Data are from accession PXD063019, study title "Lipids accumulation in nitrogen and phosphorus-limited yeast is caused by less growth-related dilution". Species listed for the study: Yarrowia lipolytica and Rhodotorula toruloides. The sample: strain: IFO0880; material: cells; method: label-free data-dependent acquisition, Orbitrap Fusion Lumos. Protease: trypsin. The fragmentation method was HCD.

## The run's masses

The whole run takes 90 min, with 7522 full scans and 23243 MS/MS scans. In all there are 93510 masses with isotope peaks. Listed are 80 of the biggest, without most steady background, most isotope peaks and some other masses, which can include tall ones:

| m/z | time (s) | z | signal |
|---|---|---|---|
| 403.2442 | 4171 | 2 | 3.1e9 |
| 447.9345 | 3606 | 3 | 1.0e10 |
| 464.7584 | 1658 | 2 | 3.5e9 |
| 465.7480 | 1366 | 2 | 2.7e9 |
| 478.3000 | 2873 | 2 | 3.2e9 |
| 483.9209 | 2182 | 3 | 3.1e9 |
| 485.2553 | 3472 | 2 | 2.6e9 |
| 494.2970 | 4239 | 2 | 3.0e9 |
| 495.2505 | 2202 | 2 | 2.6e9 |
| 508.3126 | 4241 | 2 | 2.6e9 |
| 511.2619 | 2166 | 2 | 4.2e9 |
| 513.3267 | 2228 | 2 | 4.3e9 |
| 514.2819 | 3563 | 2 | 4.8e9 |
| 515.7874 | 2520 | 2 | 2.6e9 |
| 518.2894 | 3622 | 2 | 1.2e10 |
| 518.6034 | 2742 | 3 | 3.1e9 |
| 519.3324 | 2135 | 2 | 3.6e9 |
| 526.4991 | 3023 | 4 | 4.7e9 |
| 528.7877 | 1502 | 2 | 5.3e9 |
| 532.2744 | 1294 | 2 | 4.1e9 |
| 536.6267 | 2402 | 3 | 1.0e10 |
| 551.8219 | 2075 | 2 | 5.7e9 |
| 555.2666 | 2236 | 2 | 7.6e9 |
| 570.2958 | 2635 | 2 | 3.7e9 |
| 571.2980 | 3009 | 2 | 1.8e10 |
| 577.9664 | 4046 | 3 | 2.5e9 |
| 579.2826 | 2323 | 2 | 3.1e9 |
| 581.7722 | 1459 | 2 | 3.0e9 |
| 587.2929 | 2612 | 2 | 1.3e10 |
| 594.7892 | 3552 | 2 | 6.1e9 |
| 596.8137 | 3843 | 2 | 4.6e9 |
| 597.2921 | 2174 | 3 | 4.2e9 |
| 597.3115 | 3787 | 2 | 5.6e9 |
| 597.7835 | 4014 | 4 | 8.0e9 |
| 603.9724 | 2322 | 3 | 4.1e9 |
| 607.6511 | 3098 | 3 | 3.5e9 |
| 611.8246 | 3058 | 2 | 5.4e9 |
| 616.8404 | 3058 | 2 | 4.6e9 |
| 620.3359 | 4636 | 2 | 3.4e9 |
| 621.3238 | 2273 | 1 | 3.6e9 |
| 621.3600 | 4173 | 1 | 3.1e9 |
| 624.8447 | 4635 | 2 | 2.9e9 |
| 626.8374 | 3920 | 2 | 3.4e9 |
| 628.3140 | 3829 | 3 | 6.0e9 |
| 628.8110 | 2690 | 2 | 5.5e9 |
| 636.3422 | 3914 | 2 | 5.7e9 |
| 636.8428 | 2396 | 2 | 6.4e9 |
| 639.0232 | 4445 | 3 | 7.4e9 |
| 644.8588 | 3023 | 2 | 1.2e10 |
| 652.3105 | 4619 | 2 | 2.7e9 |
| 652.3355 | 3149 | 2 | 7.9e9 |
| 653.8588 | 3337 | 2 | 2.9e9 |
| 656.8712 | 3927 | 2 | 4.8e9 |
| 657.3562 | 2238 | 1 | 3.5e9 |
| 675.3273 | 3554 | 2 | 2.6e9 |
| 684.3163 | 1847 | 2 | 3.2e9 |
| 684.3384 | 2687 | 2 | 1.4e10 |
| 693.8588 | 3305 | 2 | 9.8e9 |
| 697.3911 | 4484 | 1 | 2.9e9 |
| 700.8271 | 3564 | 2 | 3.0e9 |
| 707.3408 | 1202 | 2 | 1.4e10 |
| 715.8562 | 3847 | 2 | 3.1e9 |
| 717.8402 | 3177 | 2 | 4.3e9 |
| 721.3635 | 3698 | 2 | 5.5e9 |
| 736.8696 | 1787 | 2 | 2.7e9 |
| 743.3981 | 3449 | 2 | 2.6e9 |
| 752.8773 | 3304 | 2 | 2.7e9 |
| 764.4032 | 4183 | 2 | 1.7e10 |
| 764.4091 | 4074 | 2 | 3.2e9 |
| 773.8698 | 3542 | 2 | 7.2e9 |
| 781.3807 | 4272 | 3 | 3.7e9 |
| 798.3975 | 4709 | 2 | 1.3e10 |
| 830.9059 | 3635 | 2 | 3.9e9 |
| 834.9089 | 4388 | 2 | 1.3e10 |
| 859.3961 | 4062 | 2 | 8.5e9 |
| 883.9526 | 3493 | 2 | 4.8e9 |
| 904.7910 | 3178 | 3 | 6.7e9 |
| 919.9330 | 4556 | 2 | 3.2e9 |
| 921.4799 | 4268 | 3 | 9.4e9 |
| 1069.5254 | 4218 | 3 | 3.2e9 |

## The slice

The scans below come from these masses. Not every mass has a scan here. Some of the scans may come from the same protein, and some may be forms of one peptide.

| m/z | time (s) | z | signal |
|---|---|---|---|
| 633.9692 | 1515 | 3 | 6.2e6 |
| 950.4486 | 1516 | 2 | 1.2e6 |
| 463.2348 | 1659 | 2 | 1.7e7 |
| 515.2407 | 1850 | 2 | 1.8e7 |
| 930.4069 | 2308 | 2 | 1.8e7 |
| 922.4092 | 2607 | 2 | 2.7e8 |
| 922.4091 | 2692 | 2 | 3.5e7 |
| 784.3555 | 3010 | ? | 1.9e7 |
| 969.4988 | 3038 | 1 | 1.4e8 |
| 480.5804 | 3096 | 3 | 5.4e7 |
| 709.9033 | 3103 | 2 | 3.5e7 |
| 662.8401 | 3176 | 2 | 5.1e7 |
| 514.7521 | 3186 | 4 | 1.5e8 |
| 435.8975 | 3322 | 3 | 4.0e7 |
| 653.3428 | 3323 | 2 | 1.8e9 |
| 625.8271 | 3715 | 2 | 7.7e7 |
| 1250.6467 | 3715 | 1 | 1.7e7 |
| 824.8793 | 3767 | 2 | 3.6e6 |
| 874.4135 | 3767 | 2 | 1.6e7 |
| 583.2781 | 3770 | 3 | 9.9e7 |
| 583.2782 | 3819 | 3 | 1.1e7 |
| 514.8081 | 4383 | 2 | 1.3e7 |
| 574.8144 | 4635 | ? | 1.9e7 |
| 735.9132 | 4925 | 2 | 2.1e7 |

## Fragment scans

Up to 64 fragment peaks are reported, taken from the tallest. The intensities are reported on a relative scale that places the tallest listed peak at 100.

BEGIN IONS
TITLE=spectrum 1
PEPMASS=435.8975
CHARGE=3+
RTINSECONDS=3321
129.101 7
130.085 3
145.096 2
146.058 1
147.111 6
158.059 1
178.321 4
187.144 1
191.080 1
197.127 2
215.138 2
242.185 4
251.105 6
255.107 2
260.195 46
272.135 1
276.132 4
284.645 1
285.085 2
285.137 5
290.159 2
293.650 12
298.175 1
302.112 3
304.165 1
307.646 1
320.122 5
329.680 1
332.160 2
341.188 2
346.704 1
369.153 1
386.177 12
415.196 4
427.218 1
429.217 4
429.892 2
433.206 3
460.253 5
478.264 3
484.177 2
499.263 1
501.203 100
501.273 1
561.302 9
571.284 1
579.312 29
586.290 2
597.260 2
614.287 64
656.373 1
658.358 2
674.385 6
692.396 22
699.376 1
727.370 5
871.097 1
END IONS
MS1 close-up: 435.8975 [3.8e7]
Marked peaks: 129.101 y1-H2O; 130.085 y1-NH3; 147.111 y1; 187.144 internal-IT-CO; 197.127 internal-IT-H2O; 215.138 internal-IT; 242.185 y2-H2O; 251.105 b4^2; 255.107 b2-NH3; 260.195 y2; 272.135 b2; 290.159 y4^2; 302.112 internal-TW[+31.9898]-H2O; 304.165 internal-W[+31.9898]L-CO; 307.646 b5^2; 320.122 internal-TW[+31.9898]; 332.160 internal-W[+31.9898]L; 346.704 y5^2; 369.153 b3-NH3; 386.177 b3; 415.196 internal-ITW[+31.9898]-H2O; 429.892 precursor-H2O^3; 433.206 internal-ITW[+31.9898]; 460.253 y3-H2O; 478.264 y3; 484.177 b4-NH3; 499.263 internal-RNDL; 501.203 b4; 561.302 y4-H2O; 571.284 b9-H2O^2; 579.312 y4; 586.290 a5; 597.260 b5-NH3; 614.287 b5; 674.385 y5-H2O; 692.396 y5; 699.376 a6; 727.370 b6
Top candidate: DRNDLITW[+31.9898]LK
Match confidence: fairly high

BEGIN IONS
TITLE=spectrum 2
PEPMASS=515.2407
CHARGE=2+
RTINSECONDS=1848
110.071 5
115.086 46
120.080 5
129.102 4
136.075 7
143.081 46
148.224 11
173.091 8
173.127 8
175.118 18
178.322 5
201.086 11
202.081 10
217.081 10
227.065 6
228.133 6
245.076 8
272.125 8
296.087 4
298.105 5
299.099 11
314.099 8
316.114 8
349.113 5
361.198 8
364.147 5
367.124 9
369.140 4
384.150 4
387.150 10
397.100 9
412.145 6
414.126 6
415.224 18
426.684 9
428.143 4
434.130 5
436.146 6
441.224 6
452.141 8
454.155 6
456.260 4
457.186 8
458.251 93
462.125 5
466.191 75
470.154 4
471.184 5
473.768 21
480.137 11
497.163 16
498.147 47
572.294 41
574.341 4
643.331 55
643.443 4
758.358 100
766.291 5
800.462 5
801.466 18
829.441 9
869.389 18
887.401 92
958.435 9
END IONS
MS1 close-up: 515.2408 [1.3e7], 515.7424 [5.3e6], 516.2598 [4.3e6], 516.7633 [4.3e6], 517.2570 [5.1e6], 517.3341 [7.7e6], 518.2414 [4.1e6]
Marked peaks: 115.086 a2; 143.081 b2; 173.091 internal-AE-CO; 175.118 y1; 201.086 internal-AE; 217.081 internal-ED-CO; 227.065 internal-ED-H2O; 245.076 internal-ED; 272.125 b3; 298.105 internal-AED-H2O; 316.114 internal-AED; 361.198 y2; 369.140 b4-H2O; 387.150 b4; 441.224 y3-NH3; 458.251 y3; 572.294 y4; 643.331 y5; 758.358 y6; 869.389 y7-H2O; 887.401 y7; 958.435 y8
Top candidate: AAEDANPWR
Match confidence: high

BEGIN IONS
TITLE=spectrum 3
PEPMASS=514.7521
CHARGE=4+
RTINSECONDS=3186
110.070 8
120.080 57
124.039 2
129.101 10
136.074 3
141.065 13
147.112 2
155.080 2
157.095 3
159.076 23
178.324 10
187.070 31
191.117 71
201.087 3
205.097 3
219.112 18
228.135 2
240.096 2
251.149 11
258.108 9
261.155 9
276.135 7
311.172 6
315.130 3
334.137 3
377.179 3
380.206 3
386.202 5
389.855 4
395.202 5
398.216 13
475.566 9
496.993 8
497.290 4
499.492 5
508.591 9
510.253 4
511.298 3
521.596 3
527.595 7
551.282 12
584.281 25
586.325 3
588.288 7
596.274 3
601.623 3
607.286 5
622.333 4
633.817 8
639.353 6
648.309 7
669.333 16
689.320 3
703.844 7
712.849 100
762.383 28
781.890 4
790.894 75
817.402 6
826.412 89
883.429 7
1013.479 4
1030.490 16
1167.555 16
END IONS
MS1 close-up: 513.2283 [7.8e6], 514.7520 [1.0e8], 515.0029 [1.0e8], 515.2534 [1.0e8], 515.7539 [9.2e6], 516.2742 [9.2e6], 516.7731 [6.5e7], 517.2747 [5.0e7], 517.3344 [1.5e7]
Marked peaks: 110.070 imm(H); 120.080 imm(F); 129.101 y1-H2O; 141.065 internal-SA-H2O; 147.112 y1; 157.095 internal-GV; 159.076 internal-SA; 187.070 internal-GE; 191.117 a2; 201.087 internal-EA; 205.097 internal-FG; 219.112 b2; 228.135 internal-AGV; 240.096 internal-GEA-H2O; 251.149 internal-LH; 258.108 internal-GEA; 261.155 y3; 276.135 b3; 315.130 internal-GEAG; 334.137 internal-FGE; 380.206 y4-H2O; 389.855 y10^3; 395.202 internal-SAVH; 398.216 y4; 475.566 y13^3; 496.993 y19^4; 508.591 y14^3; 510.253 precursor-H2O^4; 511.298 y5; 527.595 y15^3; 551.282 y16^3; 584.281 y10^2; 622.333 y6-NH3; 633.817 y11^2; 639.353 y6; 669.333 y12^2; 703.844 y13-H2O^2; 712.849 y13^2; 762.383 y14^2; 781.890 y15-H2O^2; 790.894 y15^2; 817.402 y16-H2O^2; 826.412 y16^2; 883.429 y8; 1013.479 y9-NH3; 1030.490 y9; 1167.555 y10
Top candidate: AFGEAGVSAVHFEDQLHGGK
Match confidence: high

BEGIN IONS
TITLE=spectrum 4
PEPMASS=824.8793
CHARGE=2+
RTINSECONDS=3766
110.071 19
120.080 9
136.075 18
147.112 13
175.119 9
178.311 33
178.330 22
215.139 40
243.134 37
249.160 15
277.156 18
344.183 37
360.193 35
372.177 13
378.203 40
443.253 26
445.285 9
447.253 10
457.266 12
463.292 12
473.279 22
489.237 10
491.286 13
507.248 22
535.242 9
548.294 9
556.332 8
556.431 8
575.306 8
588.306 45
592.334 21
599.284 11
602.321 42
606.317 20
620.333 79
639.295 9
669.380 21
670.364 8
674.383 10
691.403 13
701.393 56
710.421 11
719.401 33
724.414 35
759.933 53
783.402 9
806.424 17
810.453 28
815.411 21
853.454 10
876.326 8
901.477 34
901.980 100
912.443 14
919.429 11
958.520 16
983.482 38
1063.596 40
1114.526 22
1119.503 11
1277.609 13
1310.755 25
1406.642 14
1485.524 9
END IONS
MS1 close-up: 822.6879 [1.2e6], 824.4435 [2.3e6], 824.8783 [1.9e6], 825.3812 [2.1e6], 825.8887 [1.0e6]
Marked peaks: 110.071 imm(H); 136.075 imm(Y); 147.112 y1; 215.139 a2; 243.134 b2; 344.183 a3; 372.177 b3; 507.248 a4; 535.242 b4; 599.284 y5; 639.295 y11^2; 783.402 y7; 912.443 y8; 983.482 y9; 1114.526 y10; 1406.642 y12
Top candidate: LEEYMAELAAHDEK
Match confidence: high

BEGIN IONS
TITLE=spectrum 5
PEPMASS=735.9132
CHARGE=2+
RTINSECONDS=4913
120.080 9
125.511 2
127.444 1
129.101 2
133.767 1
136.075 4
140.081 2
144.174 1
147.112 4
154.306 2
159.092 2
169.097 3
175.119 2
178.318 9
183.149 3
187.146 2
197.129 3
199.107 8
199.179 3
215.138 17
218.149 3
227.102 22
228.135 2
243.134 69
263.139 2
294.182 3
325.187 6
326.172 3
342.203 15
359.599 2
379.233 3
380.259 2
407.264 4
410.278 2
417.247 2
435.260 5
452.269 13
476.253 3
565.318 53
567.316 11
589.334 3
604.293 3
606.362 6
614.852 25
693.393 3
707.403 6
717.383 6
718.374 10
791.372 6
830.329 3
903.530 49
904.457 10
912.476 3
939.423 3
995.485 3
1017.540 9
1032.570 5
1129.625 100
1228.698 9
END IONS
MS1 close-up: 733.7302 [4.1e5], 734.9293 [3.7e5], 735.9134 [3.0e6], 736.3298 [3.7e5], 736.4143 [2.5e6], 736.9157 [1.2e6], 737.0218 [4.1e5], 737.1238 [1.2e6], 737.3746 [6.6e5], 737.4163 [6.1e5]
Marked peaks: 120.080 imm(F); 129.101 y1-H2O; 147.112 y1; 197.129 internal-VP; 199.107 internal-PE-CO; 215.138 a2; 218.149 y2; 227.102 internal-PE; 228.135 internal-LN; 243.134 b2; 325.187 internal-PLN; 326.172 internal-EVP; 342.203 b3; 452.269 y8^2; 476.253 internal-LNTF; 565.318 y10^2; 614.852 y11^2; 693.393 y6; 903.530 y8; 1032.570 y9; 1129.625 y10; 1228.698 y11
Top candidate: IEVPEPLNTFIAK
Match confidence: high

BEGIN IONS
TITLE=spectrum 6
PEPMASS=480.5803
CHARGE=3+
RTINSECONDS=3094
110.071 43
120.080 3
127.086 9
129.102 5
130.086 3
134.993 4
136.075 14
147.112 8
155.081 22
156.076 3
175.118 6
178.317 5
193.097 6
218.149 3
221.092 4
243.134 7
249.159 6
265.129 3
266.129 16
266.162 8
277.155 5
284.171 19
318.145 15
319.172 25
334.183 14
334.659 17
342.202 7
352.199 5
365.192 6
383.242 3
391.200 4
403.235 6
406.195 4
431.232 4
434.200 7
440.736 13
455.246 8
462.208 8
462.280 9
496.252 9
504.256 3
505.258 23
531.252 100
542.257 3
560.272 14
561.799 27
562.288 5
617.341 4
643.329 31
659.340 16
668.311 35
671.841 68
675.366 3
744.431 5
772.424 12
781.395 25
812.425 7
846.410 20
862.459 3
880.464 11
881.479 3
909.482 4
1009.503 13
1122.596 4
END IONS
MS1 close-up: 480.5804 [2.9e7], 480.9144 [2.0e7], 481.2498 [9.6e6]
Marked peaks: 110.071 imm(H); 127.086 a2; 136.075 imm(Y); 155.081 b2; 175.118 y1; 193.097 internal-GY-CO; 221.092 internal-GY; 243.134 internal-LE; 249.159 internal-YL-CO; 266.129 y5^2; 277.155 internal-YL; 318.145 b3; 319.172 y3; 334.659 y6^2; 342.202 internal-LEV; 391.200 y7^2; 403.235 a4; 406.195 internal-YLE; 431.232 b4; 434.200 y4; 440.736 y8^2; 455.246 b8^2; 496.252 y9-H2O^2; 505.258 y9^2; 531.252 y5; 542.257 b5-H2O; 560.272 b5; 561.799 y10^2; 643.329 y11^2; 659.340 b6; 668.311 y6; 671.841 y12^2; 744.431 a7; 772.424 b7; 781.395 y7; 862.459 y8-H2O; 880.464 y8; 909.482 b8; 1009.503 y9; 1122.596 y10
Top candidate: PGYLEVLHPDGSR
Match confidence: high

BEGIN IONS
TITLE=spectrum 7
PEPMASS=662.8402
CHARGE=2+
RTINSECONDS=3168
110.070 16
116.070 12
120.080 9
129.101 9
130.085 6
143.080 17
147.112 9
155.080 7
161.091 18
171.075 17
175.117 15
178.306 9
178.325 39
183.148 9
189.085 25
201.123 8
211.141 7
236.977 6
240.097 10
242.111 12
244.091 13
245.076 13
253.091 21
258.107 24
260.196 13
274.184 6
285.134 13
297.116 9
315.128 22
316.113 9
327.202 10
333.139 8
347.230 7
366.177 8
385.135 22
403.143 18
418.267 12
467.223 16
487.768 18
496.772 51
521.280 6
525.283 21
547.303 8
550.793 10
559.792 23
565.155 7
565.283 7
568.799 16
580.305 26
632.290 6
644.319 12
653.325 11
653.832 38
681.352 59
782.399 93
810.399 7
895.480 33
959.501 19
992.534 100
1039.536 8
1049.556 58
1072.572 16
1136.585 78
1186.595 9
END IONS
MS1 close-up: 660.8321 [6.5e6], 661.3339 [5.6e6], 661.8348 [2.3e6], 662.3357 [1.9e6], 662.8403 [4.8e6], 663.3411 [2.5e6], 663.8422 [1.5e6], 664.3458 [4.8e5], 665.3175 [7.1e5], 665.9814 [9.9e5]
Marked peaks: 155.080 internal-GP; 161.091 a2; 171.075 b2-H2O; 175.117 y1; 183.148 internal-PL-CO; 189.085 b2; 211.141 internal-PL; 242.111 internal-SGP; 258.107 b3-H2O; 315.128 b4-H2O; 333.139 b4; 467.223 y3; 487.768 y8-H2O^2; 496.772 y8^2; 525.283 y9^2; 559.792 y10-H2O^2; 568.799 y10^2; 580.305 y4; 644.319 b7; 653.832 precursor-H2O^2; 681.352 y5; 782.399 y6; 895.480 y7; 992.534 y8; 1049.556 y9; 1136.585 y10
Top candidate: STSGPLTTLYER
Match confidence: high

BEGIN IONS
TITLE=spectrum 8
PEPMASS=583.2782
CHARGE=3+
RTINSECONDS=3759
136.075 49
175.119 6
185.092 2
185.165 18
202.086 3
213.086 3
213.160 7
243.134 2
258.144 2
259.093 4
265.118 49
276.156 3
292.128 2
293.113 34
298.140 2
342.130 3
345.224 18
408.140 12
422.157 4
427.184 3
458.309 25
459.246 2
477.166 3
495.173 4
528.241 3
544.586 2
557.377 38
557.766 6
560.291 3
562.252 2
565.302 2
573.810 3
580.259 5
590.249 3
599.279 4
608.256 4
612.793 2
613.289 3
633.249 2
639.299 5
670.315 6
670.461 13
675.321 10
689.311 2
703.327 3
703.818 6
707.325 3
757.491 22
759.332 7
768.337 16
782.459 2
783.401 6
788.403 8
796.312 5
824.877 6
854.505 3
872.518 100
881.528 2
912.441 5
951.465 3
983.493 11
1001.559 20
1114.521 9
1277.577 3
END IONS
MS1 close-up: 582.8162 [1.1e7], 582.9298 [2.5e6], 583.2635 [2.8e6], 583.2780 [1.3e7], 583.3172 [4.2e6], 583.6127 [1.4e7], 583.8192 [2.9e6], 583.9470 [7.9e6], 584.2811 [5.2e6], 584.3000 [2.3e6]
Compared with scan 4, this peptide measures about 99.07 Da heavier. Shared peaks include scan 4's y5, y7, y8, y10 and y11^2.
Marked peaks: 136.075 imm(Y); 185.165 a2; 213.160 b2; 258.144 y2-H2O; 276.156 y2; 422.157 internal-EEY; 528.241 y4; 557.766 y10^2; 599.279 y5; 639.299 y11^2; 670.315 y6; 703.818 y12^2; 759.332 y13-H2O^2; 768.337 y13^2; 783.401 y7; 824.877 y14^2; 912.441 y8; 1114.521 y10; 1277.577 y11
Top candidate: VLEEYMAELAAHDEK
Match confidence: high

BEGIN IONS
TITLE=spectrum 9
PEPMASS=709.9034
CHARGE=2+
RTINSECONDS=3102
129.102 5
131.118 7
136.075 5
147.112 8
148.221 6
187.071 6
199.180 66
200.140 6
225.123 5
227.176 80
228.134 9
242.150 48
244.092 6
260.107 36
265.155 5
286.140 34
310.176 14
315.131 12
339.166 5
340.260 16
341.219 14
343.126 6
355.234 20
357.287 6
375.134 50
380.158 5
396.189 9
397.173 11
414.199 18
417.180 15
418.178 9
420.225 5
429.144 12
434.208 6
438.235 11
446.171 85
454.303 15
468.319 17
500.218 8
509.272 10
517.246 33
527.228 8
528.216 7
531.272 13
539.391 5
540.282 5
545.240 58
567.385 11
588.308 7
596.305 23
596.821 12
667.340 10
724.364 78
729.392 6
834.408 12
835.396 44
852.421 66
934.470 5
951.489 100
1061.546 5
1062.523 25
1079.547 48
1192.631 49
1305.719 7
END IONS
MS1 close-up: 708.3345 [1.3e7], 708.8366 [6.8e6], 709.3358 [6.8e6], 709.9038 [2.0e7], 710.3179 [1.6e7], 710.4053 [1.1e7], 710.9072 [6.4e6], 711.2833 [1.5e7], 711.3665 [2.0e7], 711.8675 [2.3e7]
Marked peaks: 129.102 y1-H2O; 136.075 imm(Y); 147.112 y1; 199.180 a2; 200.140 internal-QV-CO; 227.176 b2; 228.134 internal-QV; 242.150 internal-LQ; 310.176 y2; 340.260 b3; 341.219 internal-LQV; 355.234 internal-LLQ; 420.225 y3-H2O; 438.235 y3; 454.303 internal-LLQV; 468.319 b4; 509.272 y4; 531.272 y10-H2O^2; 539.391 a5; 540.282 y10^2; 567.385 b5; 588.308 y11-NH3^2; 596.305 y5; 596.821 y11^2; 667.340 y6; 724.364 y7; 834.408 y8-H2O; 835.396 y8-NH3; 852.421 y8; 934.470 y9-NH3; 951.489 y9; 1061.546 y10-H2O; 1062.523 y10-NH3; 1079.547 y10; 1192.631 y11; 1305.719 y12
Top candidate: ILLQVQGASAQYK
Match confidence: high

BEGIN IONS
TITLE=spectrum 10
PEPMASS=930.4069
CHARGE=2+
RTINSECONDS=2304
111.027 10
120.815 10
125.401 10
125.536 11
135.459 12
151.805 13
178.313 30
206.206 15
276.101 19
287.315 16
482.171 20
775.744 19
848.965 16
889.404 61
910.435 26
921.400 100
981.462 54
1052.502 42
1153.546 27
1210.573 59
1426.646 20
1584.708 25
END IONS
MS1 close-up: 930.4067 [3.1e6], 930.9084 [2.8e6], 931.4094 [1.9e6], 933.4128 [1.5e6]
Marked peaks: 276.101 b2; 910.435 y7; 921.400 precursor-H2O^2; 981.462 y8; 1052.502 y9; 1153.546 y10; 1210.573 y11; 1426.646 y13; 1584.708 y15
Top candidate: QM[+15.9949]GTTDGTAASELYNER
Match confidence: fairly high

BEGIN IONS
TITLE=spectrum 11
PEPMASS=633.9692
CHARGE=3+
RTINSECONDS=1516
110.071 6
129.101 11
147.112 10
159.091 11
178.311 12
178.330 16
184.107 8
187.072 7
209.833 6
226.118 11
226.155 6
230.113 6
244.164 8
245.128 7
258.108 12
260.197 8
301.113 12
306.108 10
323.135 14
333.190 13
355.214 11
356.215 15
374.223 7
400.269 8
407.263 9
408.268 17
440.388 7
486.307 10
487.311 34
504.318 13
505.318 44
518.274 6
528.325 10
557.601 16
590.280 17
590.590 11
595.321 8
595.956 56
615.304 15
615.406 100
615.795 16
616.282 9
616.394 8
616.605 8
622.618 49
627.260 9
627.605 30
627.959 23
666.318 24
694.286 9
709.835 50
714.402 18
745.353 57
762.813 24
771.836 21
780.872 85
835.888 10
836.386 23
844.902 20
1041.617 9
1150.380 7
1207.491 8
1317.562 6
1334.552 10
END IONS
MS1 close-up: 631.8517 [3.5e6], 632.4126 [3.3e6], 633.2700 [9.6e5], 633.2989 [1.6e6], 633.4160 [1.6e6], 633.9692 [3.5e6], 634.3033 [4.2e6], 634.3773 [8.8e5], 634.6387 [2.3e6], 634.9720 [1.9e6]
Marked peaks: 129.101 y1-H2O; 147.112 y1; 159.091 imm(W); 184.107 a2; 226.155 y2-H2O; 230.113 internal-AAS; 244.164 y2; 323.135 b3-NH3; 400.269 y3; 528.325 y4; 595.956 y16^3; 615.795 y10^2; 627.959 precursor-H2O^3; 666.318 y11^2; 709.835 y12^2; 714.402 y5; 745.353 y13^2; 780.872 y14^2; 835.888 y15-H2O^2; 836.386 y15-NH3^2; 844.902 y15^2
Top candidate: NPQAASTGTDNEWQRPK
Match confidence: high

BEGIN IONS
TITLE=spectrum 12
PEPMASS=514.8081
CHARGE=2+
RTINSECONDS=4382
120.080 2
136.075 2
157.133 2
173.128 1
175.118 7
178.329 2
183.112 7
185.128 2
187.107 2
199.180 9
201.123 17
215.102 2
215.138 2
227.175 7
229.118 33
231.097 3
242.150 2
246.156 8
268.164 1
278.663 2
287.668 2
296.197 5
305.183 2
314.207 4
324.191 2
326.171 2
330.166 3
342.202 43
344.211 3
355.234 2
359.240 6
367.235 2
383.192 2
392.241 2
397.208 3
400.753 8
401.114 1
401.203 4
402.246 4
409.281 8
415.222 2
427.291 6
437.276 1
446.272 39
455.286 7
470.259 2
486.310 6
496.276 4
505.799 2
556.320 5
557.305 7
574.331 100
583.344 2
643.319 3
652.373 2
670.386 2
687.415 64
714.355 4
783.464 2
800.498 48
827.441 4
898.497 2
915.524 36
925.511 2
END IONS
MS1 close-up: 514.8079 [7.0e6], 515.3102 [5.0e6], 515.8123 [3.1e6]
Marked peaks: 157.133 internal-LA-CO; 175.118 y1; 185.128 internal-LA; 199.180 internal-LL-CO; 201.123 a2; 227.175 internal-LL; 229.118 b2; 242.150 internal-LQ; 246.156 y2; 278.663 y5-H2O^2; 287.668 y5^2; 314.207 a3; 324.191 b3-H2O; 342.202 b3; 344.211 y6^2; 355.234 internal-LLQ; 359.240 y3; 392.241 y7-NH3^2; 400.753 y7^2; 427.291 a4; 437.276 b4-H2O; 446.272 y4; 455.286 b4; 470.259 internal-DLLQ; 505.799 precursor-H2O^2; 556.320 y5-H2O; 557.305 y5-NH3; 574.331 y5; 583.344 b5; 687.415 y6; 783.464 b7; 800.498 y7; 898.497 y8-NH3; 915.524 y8
Top candidate: LDLLQSLAR
Match confidence: high

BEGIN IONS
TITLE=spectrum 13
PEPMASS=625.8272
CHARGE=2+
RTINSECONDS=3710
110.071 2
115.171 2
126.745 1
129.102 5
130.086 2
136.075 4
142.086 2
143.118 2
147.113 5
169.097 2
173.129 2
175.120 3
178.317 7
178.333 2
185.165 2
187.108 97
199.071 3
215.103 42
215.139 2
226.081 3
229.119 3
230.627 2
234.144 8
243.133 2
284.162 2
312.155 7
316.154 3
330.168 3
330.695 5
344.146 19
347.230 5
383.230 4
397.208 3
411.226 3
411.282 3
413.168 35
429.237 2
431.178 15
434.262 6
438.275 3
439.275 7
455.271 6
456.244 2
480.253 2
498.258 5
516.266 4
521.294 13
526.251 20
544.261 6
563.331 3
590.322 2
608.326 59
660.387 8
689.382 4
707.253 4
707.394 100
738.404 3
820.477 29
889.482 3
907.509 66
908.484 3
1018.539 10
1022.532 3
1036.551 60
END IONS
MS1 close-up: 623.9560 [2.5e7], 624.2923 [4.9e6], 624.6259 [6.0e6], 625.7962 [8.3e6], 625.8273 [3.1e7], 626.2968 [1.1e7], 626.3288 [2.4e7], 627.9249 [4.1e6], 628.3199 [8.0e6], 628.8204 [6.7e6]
Marked peaks: 129.102 y1-H2O; 130.086 y1-NH3; 147.113 y1; 187.108 a2; 215.103 b2; 229.119 internal-VE; 234.144 y2; 312.155 internal-ESI-H2O; 316.154 a3; 330.168 internal-ESI; 344.146 b3; 347.230 y3; 413.168 b4-H2O; 429.237 internal-VESI; 431.178 b4; 434.262 y4; 516.266 a5; 521.294 y5; 526.251 b5-H2O; 544.261 b5; 608.326 y6; 689.382 y7-H2O; 707.394 y7; 820.477 y8; 907.509 y9; 1018.539 y10-H2O; 1036.551 y10
Top candidate: DVESIVSSSLSK
Match confidence: high

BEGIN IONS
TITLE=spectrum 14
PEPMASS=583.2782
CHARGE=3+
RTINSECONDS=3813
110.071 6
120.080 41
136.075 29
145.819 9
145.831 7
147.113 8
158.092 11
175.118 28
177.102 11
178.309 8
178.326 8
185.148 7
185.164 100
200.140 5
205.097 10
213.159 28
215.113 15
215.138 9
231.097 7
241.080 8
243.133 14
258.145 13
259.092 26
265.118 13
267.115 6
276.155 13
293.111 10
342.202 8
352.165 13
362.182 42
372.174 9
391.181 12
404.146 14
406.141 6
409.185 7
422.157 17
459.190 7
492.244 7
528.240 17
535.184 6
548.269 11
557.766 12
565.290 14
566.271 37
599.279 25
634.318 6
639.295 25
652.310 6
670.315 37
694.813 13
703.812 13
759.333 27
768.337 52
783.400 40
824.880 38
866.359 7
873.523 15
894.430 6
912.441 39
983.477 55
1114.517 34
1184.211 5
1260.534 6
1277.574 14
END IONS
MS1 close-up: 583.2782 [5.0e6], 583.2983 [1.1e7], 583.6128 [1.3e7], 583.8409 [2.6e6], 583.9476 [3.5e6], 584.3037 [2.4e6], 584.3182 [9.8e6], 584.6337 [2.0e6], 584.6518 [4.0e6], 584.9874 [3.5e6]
Same precursor as scan 8. The peaks in common include scan 8's y8, y10, y10^2, y11, y11^2, y12^2, y13^2 and y14^2.
Marked peaks: 110.071 imm(H); 136.075 imm(Y); 147.113 y1; 185.164 a2; 213.159 b2; 215.138 internal-LE-CO; 231.097 internal-EE-CO; 241.080 internal-EE-H2O; 243.133 internal-LE; 258.145 y2-H2O; 259.092 internal-EE; 265.118 internal-EY-CO; 276.155 y2; 293.111 internal-EY; 342.202 b3; 372.174 internal-LEE; 391.181 y3; 404.146 internal-EEY-H2O; 422.157 internal-EEY; 492.244 y9^2; 528.240 y4; 557.766 y10^2; 599.279 y5; 639.295 y11^2; 652.310 y6-H2O; 670.315 y6; 694.813 y12-H2O^2; 703.812 y12^2; 759.333 y13-H2O^2; 768.337 y13^2; 783.400 y7; 824.880 y14^2; 894.430 y8-H2O; 912.441 y8; 983.477 y9; 1114.517 y10; 1277.574 y11
Top candidate: VLEEYMAELAAHDEK
Match confidence: high

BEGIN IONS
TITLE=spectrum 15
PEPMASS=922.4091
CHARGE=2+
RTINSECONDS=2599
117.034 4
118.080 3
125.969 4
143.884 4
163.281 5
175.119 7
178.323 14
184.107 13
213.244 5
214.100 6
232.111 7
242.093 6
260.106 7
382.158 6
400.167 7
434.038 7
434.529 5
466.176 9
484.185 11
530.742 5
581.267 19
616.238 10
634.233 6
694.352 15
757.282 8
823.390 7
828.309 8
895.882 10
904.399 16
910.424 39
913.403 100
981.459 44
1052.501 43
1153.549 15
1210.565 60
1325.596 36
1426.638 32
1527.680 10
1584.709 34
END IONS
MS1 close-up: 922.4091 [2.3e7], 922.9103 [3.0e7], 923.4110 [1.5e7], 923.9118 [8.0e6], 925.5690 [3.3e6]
Against scan 10, the neutral mass is about 16.00 Da lighter. Recurring here: scan 10's y7, y8, y9, y10, y11 and y15. Moved by the same mass: scan 10's b2 to 260.106.
Marked peaks: 175.119 y1; 232.111 a2; 242.093 b2-H2O; 260.106 b2; 400.167 b4-H2O; 581.267 y4; 616.238 b6-H2O; 694.352 y5; 823.390 y6; 910.424 y7; 913.403 precursor-H2O^2; 981.459 y8; 1052.501 y9; 1153.549 y10; 1210.565 y11; 1325.596 y12; 1527.680 y14; 1584.709 y15
Top candidate: QMGTTDGTAASELYNER
Match confidence: high

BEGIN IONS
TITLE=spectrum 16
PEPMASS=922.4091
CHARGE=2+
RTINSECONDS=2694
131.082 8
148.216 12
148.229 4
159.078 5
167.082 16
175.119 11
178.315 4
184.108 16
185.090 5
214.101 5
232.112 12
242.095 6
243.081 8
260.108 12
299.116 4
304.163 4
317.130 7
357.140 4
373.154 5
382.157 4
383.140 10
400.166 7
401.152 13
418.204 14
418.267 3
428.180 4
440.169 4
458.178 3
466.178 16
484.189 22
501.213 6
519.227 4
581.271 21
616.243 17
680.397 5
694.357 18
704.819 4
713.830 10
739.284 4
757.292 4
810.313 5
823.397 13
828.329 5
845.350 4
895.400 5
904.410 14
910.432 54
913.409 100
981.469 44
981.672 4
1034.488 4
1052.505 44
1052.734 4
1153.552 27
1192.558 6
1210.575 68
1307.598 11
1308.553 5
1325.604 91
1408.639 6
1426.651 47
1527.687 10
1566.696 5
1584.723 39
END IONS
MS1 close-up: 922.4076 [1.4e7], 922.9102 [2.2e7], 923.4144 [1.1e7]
The same precursor as scan 15, but 2 min later. Recurring here: scan 15's y7, y8, y9, y10, y11, y12, y14 and y15.
Marked peaks: 131.082 internal-GT-CO; 159.078 internal-GT; 175.119 y1; 232.112 a2; 242.095 b2-H2O; 243.081 b2-NH3; 260.108 b2; 299.116 b3-H2O; 304.163 y2; 317.130 b3; 400.166 b4-H2O; 401.152 b4-NH3; 418.204 y3; 501.213 b5-H2O; 519.227 b5; 581.271 y4; 616.243 b6-H2O; 694.357 y5; 704.819 y13-H2O^2; 713.830 y13^2; 823.397 y6; 845.350 b9-H2O; 910.432 y7; 913.409 precursor-H2O^2; 981.469 y8; 1034.488 y9-H2O; 1052.505 y9; 1153.552 y10; 1192.558 y11-H2O; 1210.575 y11; 1307.598 y12-H2O; 1325.604 y12; 1408.639 y13-H2O; 1426.651 y13; 1527.687 y14; 1584.723 y15
Top candidate: QMGTTDGTAASELYNER
Match confidence: high

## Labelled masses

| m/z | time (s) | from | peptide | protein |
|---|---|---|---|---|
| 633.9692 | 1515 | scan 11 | NPQAASTGTDNEWQRPK | methylisocitrate lyase (A0A0K3CIB4) |
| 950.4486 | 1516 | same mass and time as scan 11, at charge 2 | NPQAASTGTDNEWQRPK | methylisocitrate lyase (A0A0K3CIB4) |
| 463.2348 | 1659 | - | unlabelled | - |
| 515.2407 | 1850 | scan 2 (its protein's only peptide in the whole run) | AAEDANPWR | Carboxypeptidase (A0A511K7J9) (rests on one peptide) |
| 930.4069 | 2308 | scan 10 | QM[+15.9949]GTTDGTAASELYNER | methylisocitrate lyase (A0A0K3CIB4) |
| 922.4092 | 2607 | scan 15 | QMGTTDGTAASELYNER | methylisocitrate lyase (A0A0K3CIB4) |
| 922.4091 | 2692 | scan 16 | QMGTTDGTAASELYNER | methylisocitrate lyase (A0A0K3CIB4) |
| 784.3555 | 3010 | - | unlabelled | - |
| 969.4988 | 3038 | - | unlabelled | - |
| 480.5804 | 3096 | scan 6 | PGYLEVLHPDGSR | methylisocitrate lyase (A0A0K3CIB4) |
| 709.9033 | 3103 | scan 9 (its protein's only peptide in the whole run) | ILLQVQGASAQYK | BY PROTMAP: gi|472586953|gb|EMS24452.1| mitochondrial carrier protein [Rhodosporidium toruloides NP11] gi|647394863|emb|CDR36097.1| RHTO0S01e14202g1_1 [Rhodosporidium toruloides] (A0A0K3CKH7) (rests on one peptide) |
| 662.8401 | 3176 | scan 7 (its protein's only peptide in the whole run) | STSGPLTTLYER | Uncharacterized protein (A0A2T0AGJ6) (rests on one peptide) |
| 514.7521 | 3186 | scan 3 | AFGEAGVSAVHFEDQLHGGK | methylisocitrate lyase (A0A0K3CIB4) |
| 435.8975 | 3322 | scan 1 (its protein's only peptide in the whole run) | DRNDLITW[+31.9898]LK | Cytochrome c-like domain-containing protein (A0A061AQ74) (rests on one peptide) |
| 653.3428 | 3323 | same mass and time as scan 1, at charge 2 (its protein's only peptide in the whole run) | DRNDLITW[+31.9898]LK | Cytochrome c-like domain-containing protein (A0A061AQ74) (rests on one peptide) |
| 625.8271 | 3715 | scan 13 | DVESIVSSSLSK | Non-structural maintenance of chromosomes element 1 homolog (A0A0K3C7C2) |
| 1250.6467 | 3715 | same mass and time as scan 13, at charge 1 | DVESIVSSSLSK | Non-structural maintenance of chromosomes element 1 homolog (A0A0K3C7C2) |
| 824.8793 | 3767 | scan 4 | LEEYMAELAAHDEK | Non-structural maintenance of chromosomes element 1 homolog (A0A0K3C7C2) |
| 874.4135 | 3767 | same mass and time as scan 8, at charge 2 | VLEEYMAELAAHDEK | Non-structural maintenance of chromosomes element 1 homolog (A0A0K3C7C2) |
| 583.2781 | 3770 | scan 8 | VLEEYMAELAAHDEK | Non-structural maintenance of chromosomes element 1 homolog (A0A0K3C7C2) |
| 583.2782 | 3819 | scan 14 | VLEEYMAELAAHDEK | Non-structural maintenance of chromosomes element 1 homolog (A0A0K3C7C2) |
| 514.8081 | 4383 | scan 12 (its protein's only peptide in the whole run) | LDLLQSLAR | Salivary gland secretion 1 (A0A0K3CM42) (rests on one peptide) |
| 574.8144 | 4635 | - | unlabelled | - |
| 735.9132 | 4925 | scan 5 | IEVPEPLNTFIAK | Non-structural maintenance of chromosomes element 1 homolog (A0A0K3C7C2) |

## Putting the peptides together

- Scans 3, 6, 10, 11, 15 and 16: 4 peptides of methylisocitrate lyase (FGENESH: predicted gene_5.362, A0A0K3CIB4). These scans cover residues 54-66, 232-248, 803-819 and 1124-1143 of its 1481 residues.
- Scans 4, 5, 8, 13 and 14: 4 peptides of Non-structural maintenance of chromosomes element 1 homolog (FGENESH: predicted gene_1.438, A0A0K3C7C2). These scans cover residues 319-333, 447-458 and 563-575 of its 2597 residues.